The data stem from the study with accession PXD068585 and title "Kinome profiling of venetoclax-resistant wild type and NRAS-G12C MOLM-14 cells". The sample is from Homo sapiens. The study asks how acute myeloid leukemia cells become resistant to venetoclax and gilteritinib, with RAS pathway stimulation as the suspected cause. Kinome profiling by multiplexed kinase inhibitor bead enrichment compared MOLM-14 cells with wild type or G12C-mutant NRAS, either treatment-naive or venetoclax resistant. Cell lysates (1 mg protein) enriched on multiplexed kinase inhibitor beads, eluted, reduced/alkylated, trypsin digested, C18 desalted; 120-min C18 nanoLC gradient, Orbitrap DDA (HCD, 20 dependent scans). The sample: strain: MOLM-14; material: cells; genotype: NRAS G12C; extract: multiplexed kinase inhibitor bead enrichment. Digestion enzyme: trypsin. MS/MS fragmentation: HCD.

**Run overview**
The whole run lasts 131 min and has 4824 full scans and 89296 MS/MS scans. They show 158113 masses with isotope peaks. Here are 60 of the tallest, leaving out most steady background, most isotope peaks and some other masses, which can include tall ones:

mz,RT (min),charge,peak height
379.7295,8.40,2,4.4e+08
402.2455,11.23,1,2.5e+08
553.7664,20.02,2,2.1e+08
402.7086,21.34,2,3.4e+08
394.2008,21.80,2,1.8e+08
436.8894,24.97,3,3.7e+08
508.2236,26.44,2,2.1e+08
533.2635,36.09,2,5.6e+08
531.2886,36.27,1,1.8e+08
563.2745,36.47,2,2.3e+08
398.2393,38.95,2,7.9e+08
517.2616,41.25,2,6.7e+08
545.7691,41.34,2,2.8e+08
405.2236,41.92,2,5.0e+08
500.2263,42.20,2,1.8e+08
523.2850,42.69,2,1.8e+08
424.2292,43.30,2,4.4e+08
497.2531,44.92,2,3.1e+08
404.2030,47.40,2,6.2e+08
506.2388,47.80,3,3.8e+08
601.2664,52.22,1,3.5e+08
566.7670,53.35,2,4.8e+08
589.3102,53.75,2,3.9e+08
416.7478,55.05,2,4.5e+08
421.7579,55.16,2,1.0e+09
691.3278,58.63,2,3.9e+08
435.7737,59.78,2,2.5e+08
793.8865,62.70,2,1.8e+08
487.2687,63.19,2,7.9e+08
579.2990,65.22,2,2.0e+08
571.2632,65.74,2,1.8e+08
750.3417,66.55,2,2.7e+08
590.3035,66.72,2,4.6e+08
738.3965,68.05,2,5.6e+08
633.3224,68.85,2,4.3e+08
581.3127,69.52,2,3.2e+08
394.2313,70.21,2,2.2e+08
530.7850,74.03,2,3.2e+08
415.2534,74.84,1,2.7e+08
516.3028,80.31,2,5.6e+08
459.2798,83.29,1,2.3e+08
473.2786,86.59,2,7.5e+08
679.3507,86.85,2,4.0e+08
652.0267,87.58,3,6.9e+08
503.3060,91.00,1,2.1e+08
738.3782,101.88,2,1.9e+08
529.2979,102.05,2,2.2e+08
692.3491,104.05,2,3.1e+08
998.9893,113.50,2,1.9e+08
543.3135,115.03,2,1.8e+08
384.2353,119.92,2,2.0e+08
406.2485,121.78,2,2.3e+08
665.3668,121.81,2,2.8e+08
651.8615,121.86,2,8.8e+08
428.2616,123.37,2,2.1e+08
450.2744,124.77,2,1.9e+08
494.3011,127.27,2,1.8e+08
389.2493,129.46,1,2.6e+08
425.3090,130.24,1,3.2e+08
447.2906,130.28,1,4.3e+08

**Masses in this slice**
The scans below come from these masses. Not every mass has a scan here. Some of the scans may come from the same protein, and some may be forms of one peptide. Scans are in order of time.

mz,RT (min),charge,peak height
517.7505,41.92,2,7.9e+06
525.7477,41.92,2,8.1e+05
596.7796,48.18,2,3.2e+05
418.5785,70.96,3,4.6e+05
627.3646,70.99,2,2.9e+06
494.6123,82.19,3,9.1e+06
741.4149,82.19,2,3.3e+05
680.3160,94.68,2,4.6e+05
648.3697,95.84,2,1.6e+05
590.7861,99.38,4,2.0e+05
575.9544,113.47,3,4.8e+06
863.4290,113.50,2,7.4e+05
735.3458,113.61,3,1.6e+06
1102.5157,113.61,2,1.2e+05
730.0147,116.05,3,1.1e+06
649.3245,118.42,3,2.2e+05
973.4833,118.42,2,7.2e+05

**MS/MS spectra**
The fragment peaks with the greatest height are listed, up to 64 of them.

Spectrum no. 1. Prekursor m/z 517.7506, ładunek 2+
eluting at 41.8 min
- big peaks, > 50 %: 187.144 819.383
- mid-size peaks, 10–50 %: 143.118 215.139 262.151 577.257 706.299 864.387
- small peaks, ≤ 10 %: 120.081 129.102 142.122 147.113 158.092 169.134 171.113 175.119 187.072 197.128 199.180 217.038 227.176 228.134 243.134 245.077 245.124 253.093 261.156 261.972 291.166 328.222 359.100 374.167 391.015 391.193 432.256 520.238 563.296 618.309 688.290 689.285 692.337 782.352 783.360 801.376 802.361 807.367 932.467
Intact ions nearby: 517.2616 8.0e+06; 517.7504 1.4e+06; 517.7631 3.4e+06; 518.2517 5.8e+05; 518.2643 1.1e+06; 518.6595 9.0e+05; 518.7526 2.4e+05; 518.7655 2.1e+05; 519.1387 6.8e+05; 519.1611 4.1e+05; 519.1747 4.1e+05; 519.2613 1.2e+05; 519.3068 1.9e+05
Sequence: AVGDEMGTVR (high, 99%)
From: Serine/threonine-protein kinase 4 (STK4, Q13043)
Assignments: 175.12: y1; 432.26: y4; 563.30: y5; 692.34: y6; 807.37: y7; 864.39: y8; 171.11: b2; 228.13: b3; 158.09: y1-NH3; 143.12: a2

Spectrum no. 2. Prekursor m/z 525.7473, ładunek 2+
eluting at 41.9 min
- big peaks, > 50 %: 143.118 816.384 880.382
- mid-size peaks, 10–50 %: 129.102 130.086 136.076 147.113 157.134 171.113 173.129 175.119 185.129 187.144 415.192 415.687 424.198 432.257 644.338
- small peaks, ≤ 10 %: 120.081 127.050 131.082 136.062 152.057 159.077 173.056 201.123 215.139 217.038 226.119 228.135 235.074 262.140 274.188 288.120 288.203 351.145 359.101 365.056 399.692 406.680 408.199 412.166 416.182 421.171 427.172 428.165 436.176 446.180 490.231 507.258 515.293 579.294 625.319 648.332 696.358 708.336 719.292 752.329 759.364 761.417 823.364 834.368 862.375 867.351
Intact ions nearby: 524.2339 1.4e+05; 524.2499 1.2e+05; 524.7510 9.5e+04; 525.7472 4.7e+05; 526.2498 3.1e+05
Against scan 1, the neutral mass is about 15.99 Da heavier. The peaks in common include that scan's b2, b3, y1 and y4. Shifted by that mass: that scan's y5 to 579.29, y6 to 708.34, y7 to 823.36, y8 to 880.38.
Sequence: AVGDEM[Oxidation]GTVR (high, 99%)
From: Serine/threonine-protein kinase 4 (STK4, Q13043)
Assignments: 175.12: y1; 274.19: y2; 432.26: y4; 579.29: y5; 708.34: y6; 823.36: y7; 880.38: y8; 490.23: y9 2+; 171.11: b2; 228.14: b3; 515.29: y5-CH4SO; 644.34: y6-CH4SO; 759.36: y7-CH4SO; 816.38: y8-CH4SO; 862.38: y8-H2O; 143.12: a2

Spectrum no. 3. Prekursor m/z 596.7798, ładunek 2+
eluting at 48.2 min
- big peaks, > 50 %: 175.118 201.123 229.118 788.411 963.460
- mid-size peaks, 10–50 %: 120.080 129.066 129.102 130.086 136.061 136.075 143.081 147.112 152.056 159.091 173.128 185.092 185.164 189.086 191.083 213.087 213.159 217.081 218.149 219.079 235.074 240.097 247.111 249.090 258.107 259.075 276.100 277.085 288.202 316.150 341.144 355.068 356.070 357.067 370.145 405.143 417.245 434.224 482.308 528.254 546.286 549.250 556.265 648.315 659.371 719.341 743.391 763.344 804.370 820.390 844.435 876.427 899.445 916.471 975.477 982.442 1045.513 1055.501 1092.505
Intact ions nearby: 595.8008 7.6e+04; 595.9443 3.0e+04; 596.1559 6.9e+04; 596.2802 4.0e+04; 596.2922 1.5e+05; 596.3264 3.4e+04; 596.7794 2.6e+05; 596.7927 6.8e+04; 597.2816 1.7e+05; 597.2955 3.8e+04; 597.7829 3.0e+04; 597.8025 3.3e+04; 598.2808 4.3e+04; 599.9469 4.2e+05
Sequence: M[Oxidation]EQEIEEIR (high, 99%)
From: Serine/threonine-protein kinase 4 (STK4, Q13043)
Assignments: 175.12: y1; 288.20: y2; 417.25: y3; 546.29: y4; 659.37: y5; 788.41: y6; 916.47: y7; 1045.51: y8; 277.09: b2; 405.14: b3; 899.45: y7-NH3; 213.09: b2-CH4SO; 259.08: b2-H2O; 341.14: b3-CH4SO; 249.09: a2

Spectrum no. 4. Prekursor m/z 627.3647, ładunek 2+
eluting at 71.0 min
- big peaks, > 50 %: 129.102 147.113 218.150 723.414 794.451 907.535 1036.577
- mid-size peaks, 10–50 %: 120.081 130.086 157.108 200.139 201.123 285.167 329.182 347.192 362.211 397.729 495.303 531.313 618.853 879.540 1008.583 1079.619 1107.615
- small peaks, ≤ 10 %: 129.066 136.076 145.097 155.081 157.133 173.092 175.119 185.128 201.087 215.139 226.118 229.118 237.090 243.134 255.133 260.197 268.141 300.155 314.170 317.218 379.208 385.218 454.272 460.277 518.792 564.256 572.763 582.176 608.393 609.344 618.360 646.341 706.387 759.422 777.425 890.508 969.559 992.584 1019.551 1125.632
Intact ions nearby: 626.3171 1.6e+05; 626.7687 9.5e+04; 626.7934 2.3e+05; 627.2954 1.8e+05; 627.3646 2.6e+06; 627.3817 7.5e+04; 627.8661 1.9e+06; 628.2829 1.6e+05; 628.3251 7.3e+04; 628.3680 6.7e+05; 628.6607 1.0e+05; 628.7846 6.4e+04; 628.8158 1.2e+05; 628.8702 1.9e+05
Sequence: RQPILDAIEAK (high, 99%)
From: Serine/threonine-protein kinase 4 (STK4, Q13043)
Assignments: 147.11: y1; 218.15: y2; 347.19: y3; 460.28: y4; 531.31: y5; 646.34: y6; 759.42: y7; 969.56: y9; 285.17: b2; 495.30: b4; 608.39: b5; 723.41: b6; 362.21: b6 2+; 794.45: b7; 397.73: b7 2+; 907.54: b8; 454.27: b8 2+; 1036.58: b9; 518.79: b9 2+; 1107.62: b10; 129.10: y1-H2O; 130.09: y1-NH3; 200.14: y2-H2O; 201.12: y2-NH3; 329.18: y3-H2O; 268.14: b2-NH3; 706.39: b6-NH3; 777.43: b7-NH3; 890.51: b8-NH3; 1019.55: b9-NH3; 879.54: a8; 1008.58: a9; 1079.62: a10; 618.36: prec-H2O 2+; 618.85: prec-NH3 2+; 157.13: internal AI-CO; 173.09: internal EA-CO; 185.13: internal AI; 201.09: internal EA; 215.14: internal IE-CO; 226.12: internal QP; 229.12: internal LD; 243.13: internal IE; 300.16: internal LDA; 314.17: internal AIE

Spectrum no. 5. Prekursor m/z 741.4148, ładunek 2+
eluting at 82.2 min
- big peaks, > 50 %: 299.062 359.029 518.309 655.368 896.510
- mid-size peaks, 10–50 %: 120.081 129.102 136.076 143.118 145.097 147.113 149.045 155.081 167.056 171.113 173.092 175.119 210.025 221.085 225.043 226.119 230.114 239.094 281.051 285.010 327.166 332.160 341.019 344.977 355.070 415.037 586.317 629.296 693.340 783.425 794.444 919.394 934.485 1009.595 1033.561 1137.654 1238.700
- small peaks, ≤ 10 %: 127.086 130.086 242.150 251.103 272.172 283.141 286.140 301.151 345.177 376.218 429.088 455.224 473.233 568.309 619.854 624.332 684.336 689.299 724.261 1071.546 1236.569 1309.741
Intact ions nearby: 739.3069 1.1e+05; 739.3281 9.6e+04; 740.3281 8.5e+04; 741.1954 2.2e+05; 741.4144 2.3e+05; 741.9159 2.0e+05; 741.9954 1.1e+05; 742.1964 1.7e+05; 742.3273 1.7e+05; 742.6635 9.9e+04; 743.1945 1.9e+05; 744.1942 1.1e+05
Sequence: ATATQLLQHPFVR (high, 99%)
From: Serine/threonine-protein kinase 4 (STK4, Q13043)
Assignments: 175.12: y1; 518.31: y4; 655.37: y5; 783.43: y6; 896.51: y7; 1009.60: y8; 1137.65: y9; 1238.70: y10; 619.85: y10 2+; 1309.74: y11; 173.09: b2; 345.18: b4; 473.23: b5; 586.32: b6; 155.08: b2-H2O; 226.12: b3-H2O; 327.17: b4-H2O; 455.22: b5-H2O; 568.31: b6-H2O; 145.10: a2; 283.14: internal ATQ-H2O; 301.15: internal ATQ; 120.08: immonium F

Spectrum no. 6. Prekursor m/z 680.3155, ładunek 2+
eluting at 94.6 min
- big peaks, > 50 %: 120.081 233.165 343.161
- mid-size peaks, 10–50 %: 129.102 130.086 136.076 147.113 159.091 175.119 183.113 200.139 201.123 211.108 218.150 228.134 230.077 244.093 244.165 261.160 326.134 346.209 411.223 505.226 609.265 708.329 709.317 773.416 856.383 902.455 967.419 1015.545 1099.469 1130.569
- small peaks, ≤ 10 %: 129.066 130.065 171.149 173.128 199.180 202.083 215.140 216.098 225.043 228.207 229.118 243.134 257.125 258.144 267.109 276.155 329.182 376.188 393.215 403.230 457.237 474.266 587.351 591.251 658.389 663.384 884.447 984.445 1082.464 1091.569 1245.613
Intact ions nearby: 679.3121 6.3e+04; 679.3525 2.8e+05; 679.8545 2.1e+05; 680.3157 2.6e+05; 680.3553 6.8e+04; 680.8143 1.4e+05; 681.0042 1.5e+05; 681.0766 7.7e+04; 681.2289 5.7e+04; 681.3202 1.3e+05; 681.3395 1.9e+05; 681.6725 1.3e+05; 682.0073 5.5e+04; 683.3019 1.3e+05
Sequence: FIDQFGFNDEK (high, 99%)
From: Serine/threonine-protein phosphatase 6 regulatory subunit 3 (PPP6R3, Q5H9R7)
Assignments: 147.11: y1; 276.16: y2; 505.23: y4; 709.32: y6; 856.38: y7; 984.45: y8; 1099.47: y9; 261.16: b2; 376.19: b3; 708.33: b6; 129.10: y1-H2O; 130.09: y1-NH3; 258.14: y2-H2O; 967.42: y8-NH3; 233.17: a2; 120.08: immonium F

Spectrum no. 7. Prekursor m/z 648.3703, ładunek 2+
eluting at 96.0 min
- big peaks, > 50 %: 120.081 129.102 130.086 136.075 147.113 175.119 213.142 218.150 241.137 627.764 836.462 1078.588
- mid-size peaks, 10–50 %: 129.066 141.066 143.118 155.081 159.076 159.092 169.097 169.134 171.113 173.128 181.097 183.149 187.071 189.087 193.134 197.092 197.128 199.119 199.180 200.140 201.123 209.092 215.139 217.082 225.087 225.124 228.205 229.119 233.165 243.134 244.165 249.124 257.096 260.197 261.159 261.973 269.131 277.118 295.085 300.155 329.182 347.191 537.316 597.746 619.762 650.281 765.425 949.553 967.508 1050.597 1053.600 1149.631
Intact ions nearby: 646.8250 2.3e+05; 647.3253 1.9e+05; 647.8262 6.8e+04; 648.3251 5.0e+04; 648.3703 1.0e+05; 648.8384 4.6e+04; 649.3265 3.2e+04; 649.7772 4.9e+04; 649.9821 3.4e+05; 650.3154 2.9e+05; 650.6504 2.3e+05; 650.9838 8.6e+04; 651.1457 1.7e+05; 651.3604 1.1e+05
Against scan 4, the neutral mass is about 42.01 Da heavier. The peaks in common include scan 4's y1, y2 and y3. Moved by the same mass: that scan's b4 to 537.32, b6 to 765.43, b7 to 836.46, b8 to 949.55, b9 to 1078.59.
Sequence: [Acetyl]-RQPILDAIEAK (medium, 70%); alternatively anything else (very low, 30%)
From: Serine/threonine-protein kinase 4 (STK4, Q13043), if the peptide is right
Assignments: 147.11: y1; 218.15: y2; 347.19: y3; 199.12: b1; 537.32: b4; 765.43: b6; 836.46: b7; 949.55: b8; 1078.59: b9; 1149.63: b10; 129.10: y1-H2O; 130.09: y1-NH3; 200.14: y2-H2O; 201.12: y2-NH3; 329.18: y3-H2O; 1050.60: a9; 300.16: internal LDA

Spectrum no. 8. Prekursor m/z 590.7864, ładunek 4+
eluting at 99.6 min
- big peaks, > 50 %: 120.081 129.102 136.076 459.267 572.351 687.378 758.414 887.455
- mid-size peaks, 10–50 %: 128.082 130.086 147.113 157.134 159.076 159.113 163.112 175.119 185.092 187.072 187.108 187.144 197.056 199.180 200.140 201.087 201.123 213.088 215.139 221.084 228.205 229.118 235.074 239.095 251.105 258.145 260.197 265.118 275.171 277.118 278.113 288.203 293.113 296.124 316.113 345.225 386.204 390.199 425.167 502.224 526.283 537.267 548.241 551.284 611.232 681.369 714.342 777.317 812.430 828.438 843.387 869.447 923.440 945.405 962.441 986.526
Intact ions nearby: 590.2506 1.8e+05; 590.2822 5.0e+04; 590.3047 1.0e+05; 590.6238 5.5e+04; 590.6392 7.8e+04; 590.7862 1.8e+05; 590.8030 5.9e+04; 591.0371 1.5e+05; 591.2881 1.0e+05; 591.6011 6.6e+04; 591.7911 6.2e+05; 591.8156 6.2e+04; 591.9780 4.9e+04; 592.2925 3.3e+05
Sequence: RDETM[Oxidation]QPAKPSFLEYFEQK (fairly high, 90%)
From: Serine/threonine-protein kinase 4 (STK4, Q13043)
Assignments: 147.11: y1; 275.17: y2; 551.28: y4; 714.34: y5; 843.39: y6; 502.22: b4; 777.32: b6; 945.41: b8; 129.10: y1-H2O; 130.09: y1-NH3; 258.15: y2-NH3; 386.20: y3-H2O; 390.20: internal FLE; 120.08: immonium F; 136.08: immonium Y

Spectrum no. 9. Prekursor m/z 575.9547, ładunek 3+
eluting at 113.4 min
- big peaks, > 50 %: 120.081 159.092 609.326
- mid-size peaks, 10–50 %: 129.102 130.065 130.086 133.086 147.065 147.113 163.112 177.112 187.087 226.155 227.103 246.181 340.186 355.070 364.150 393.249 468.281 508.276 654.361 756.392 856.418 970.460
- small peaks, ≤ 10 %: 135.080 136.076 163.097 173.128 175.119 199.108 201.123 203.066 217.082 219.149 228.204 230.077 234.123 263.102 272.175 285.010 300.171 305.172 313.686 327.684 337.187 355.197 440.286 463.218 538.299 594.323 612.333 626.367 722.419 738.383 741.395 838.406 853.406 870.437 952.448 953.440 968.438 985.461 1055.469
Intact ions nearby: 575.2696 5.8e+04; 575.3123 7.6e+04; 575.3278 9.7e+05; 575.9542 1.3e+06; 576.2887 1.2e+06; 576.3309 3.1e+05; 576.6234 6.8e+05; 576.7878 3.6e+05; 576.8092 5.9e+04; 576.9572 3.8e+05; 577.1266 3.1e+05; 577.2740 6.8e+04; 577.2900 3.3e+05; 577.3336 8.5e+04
Sequence: KPELWSDNFTDFVK (high, 99%)
From: Serine/threonine-protein kinase 4 (STK4, Q13043)
Assignments: 147.11: y1; 246.18: y2; 393.25: y3; 508.28: y4; 609.33: y5; 756.39: y6; 870.44: y7; 985.46: y8; 226.16: b2; 355.20: b3; 468.28: b4; 654.36: b5; 327.68: b5 2+; 741.40: b6; 856.42: b7; 970.46: b8; 129.10: y1-H2O; 130.09: y1-NH3; 738.38: y6-H2O; 853.41: y7-NH3; 968.44: y8-NH3; 1055.47: y9-NH3; 337.19: b3-H2O; 838.41: b7-H2O; 952.45: b8-H2O; 953.44: b8-NH3; 440.29: a4; 626.37: a5; 199.11: internal PE-CO; 203.07: internal SD; 217.08: internal TD; 227.10: internal PE; 230.08: internal DN; 263.10: internal DF; 272.18: internal LW-CO; 300.17: internal LW; 340.19: internal PEL; 364.15: internal FTD; 463.22: internal TDFV; 120.08: immonium F; 159.09: immonium W

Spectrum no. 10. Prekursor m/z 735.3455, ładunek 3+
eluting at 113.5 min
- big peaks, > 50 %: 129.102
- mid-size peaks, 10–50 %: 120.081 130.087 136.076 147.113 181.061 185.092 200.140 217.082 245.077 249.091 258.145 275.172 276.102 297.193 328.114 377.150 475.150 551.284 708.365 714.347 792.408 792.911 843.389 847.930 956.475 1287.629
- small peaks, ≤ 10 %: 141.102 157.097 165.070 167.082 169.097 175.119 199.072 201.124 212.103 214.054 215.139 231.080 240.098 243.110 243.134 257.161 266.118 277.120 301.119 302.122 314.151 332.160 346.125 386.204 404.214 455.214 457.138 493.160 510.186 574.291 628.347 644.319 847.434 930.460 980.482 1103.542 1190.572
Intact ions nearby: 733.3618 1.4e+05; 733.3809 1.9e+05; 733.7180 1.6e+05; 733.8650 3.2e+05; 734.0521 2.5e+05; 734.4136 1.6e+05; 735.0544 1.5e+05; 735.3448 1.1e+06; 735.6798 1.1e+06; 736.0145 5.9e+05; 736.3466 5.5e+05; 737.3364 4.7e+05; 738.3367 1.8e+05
Compared with scan 8, this peptide measures about 156.10 Da lighter. Recurring here: that scan's y1, y2, y4, y5 and y6. Moved by the same mass: scan 8's b4 to 346.13 (b3 here).
Sequence: DETM[Oxidation]QPAKPSFLEYFEQK (high, 99%)
From: Serine/threonine-protein kinase 4 (STK4, Q13043)
Assignments: 147.11: y1; 275.17: y2; 404.21: y3; 551.28: y4; 714.35: y5; 843.39: y6; 956.48: y7; 1103.54: y8; 1190.57: y9; 1287.63: y10; 644.32: y10 2+; 708.37: y11 2+; 792.41: y13 2+; 980.48: y16 2+; 245.08: b2; 346.13: b3; 493.16: b4; 129.10: y1-H2O; 130.09: y1-NH3; 257.16: y2-H2O; 258.15: y2-NH3; 386.20: y3-H2O; 847.43: y14-H2O 2+; 847.93: y14-NH3 2+; 328.11: b3-H2O; 475.15: b4-H2O; 217.08: a2; 141.10: internal PA-CO; 157.10: internal PS-CO; 167.08: internal PS-H2O; 169.10: internal PA; 185.09: internal PS; 200.14: internal AK; 215.14: internal LE-CO; 231.08: internal TM[Oxidation]-H2O; 243.13: internal LE; 249.09: internal TM[Oxidation]; 276.10: internal M[Oxidation]Q; 277.12: internal FE; 297.19: internal PAK; 314.15: internal PSF-H2O; 332.16: internal PSF; 377.15: internal TM[Oxidation]Q; 574.29: internal PSFLE; 628.35: internal PAKPSF; 120.08: immonium F; 136.08: immonium Y; 792.91: y13 2+ iso1

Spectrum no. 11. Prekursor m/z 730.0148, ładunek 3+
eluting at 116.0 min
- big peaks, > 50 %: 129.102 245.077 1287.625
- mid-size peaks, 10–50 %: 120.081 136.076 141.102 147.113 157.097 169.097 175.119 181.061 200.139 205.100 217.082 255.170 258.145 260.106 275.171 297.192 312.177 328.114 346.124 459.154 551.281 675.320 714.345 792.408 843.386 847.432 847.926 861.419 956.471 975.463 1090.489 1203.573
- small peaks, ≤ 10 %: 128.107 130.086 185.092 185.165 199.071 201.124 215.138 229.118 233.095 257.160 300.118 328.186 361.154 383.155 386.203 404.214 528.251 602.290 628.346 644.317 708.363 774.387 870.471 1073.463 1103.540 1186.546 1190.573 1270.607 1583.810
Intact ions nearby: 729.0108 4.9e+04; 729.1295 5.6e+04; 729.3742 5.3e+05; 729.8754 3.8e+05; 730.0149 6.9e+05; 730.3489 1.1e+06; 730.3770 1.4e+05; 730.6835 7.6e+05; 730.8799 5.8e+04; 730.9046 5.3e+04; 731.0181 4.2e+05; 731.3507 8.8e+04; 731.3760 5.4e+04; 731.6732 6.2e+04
Compared with scan 10, the neutral mass is about 15.99 Da lighter. The peaks in common include scan 10's y6, y7, y8, y9, y10, y10 2+, y11 2+ and y13 2+.
Sequence: DETMQPAKPSFLEYFEQK (high, 99%)
From: Serine/threonine-protein kinase 4 (STK4, Q13043)
Assignments: 147.11: y1; 275.17: y2; 404.21: y3; 551.28: y4; 714.35: y5; 843.39: y6; 956.47: y7; 1103.54: y8; 1190.57: y9; 1287.63: y10; 644.32: y10 2+; 708.36: y11 2+; 1583.81: y13; 792.41: y13 2+; 245.08: b2; 346.12: b3; 129.10: y1-H2O; 130.09: y1-NH3; 257.16: y2-H2O; 258.15: y2-NH3; 386.20: y3-H2O; 1270.61: y10-NH3; 847.43: y14-H2O 2+; 847.93: y14-NH3 2+; 328.11: b3-H2O; 459.15: b4-H2O; 217.08: a2; 141.10: internal PA-CO; 157.10: internal PS-CO; 169.10: internal PA; 185.09: internal PS; 200.14: internal AK; 205.10: internal TM-CO; 233.10: internal TM; 260.11: internal MQ; 297.19: internal PAK; 361.15: internal TMQ; 628.35: internal PAKPSF; 120.08: immonium F; 136.08: immonium Y

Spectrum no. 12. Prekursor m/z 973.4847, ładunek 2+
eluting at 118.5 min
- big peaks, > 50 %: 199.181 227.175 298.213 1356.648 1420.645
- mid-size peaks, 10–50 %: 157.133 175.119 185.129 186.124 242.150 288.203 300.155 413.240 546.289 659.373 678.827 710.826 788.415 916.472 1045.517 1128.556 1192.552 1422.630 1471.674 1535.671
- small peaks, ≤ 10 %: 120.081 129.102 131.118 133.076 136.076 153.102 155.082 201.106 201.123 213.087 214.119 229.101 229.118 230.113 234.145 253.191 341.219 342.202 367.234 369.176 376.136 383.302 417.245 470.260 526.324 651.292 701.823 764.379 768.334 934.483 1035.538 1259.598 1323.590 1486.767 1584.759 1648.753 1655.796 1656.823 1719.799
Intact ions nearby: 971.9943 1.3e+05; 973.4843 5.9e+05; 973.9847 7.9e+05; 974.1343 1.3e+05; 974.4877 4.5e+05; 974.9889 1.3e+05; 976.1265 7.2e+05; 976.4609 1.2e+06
Against scan 3, this peptide measures about 753.41 Da heavier. The peaks in common include that scan's y1, y2, y3, y4, y5, y6, y7 and y8.
Sequence: LLALDPMM[Oxidation]EQEIEEIR (fairly high, 95%)
From: Serine/threonine-protein kinase 4 (STK4, Q13043)
Assignments: 175.12: y1; 288.20: y2; 417.25: y3; 546.29: y4; 659.37: y5; 788.42: y6; 916.47: y7; 1045.52: y8; 1192.55: y9; 1323.59: y10; 1420.65: y11; 710.83: y11 2+; 1535.67: y12; 768.33: y12 2+; 1648.75: y13; 1719.80: y14; 227.18: b2; 298.21: b3; 526.32: b5; 1128.56: y9-CH4SO; 1259.60: y10-CH4SO; 1356.65: y11-CH4SO; 678.83: y11-CH4SO 2+; 701.82: y11-H2O 2+; 1471.67: y12-CH4SO; 1584.76: y13-CH4SO; 1655.80: y14-CH4SO; 199.18: a2; 157.13: internal LA-CO; 185.13: internal LA; 201.11: internal PM-CO; 201.12: internal LD-CO; 213.09: internal DP; 229.10: internal PM; 229.12: internal LD; 300.16: internal ALD; 376.14: internal PMM[Oxidation]; 413.24: internal LALD
Another precursor seems to contribute: LQVELDNVTGLLSQSDSK (2+), giving 234.15: y2; 242.15: b2; 341.22: b3; 470.26: b4; 651.29: y6; 764.38: y7; 934.48: y9; 1035.54: y10

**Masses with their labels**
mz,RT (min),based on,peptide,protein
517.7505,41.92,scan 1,AVGDEMGTVR,STK4
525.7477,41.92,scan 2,AVGDEM[Oxidation]GTVR,STK4
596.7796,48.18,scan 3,M[Oxidation]EQEIEEIR,STK4
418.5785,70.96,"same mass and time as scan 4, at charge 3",RQPILDAIEAK,STK4
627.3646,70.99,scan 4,RQPILDAIEAK,STK4
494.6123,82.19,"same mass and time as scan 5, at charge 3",ATATQLLQHPFVR,STK4
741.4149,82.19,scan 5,ATATQLLQHPFVR,STK4
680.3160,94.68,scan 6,FIDQFGFNDEK,PPP6R3
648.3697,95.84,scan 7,[Acetyl]-RQPILDAIEAK (uncertain),"STK4, if the peptide is right"
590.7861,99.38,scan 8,RDETM[Oxidation]QPAKPSFLEYFEQK,STK4
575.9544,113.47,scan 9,KPELWSDNFTDFVK,STK4
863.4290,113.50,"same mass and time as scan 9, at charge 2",KPELWSDNFTDFVK,STK4
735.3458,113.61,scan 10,DETM[Oxidation]QPAKPSFLEYFEQK,STK4
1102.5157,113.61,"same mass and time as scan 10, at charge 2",DETM[Oxidation]QPAKPSFLEYFEQK,STK4
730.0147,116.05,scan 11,DETMQPAKPSFLEYFEQK,STK4
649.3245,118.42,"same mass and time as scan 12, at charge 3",LLALDPMM[Oxidation]EQEIEEIR,STK4
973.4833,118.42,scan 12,LLALDPMM[Oxidation]EQEIEEIR,STK4

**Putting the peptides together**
- Scans 1, 2, 3, 4, 5, 8, 9, 10, 11 and 12: 8 peptides of Serine/threonine-protein kinase 4 (STK4, Q13043). These scans cover residues 246-259, 270-282, 333-342, 384-402, 448-463 and 470-480 of its 487 residues. Scan 7 may belong here too.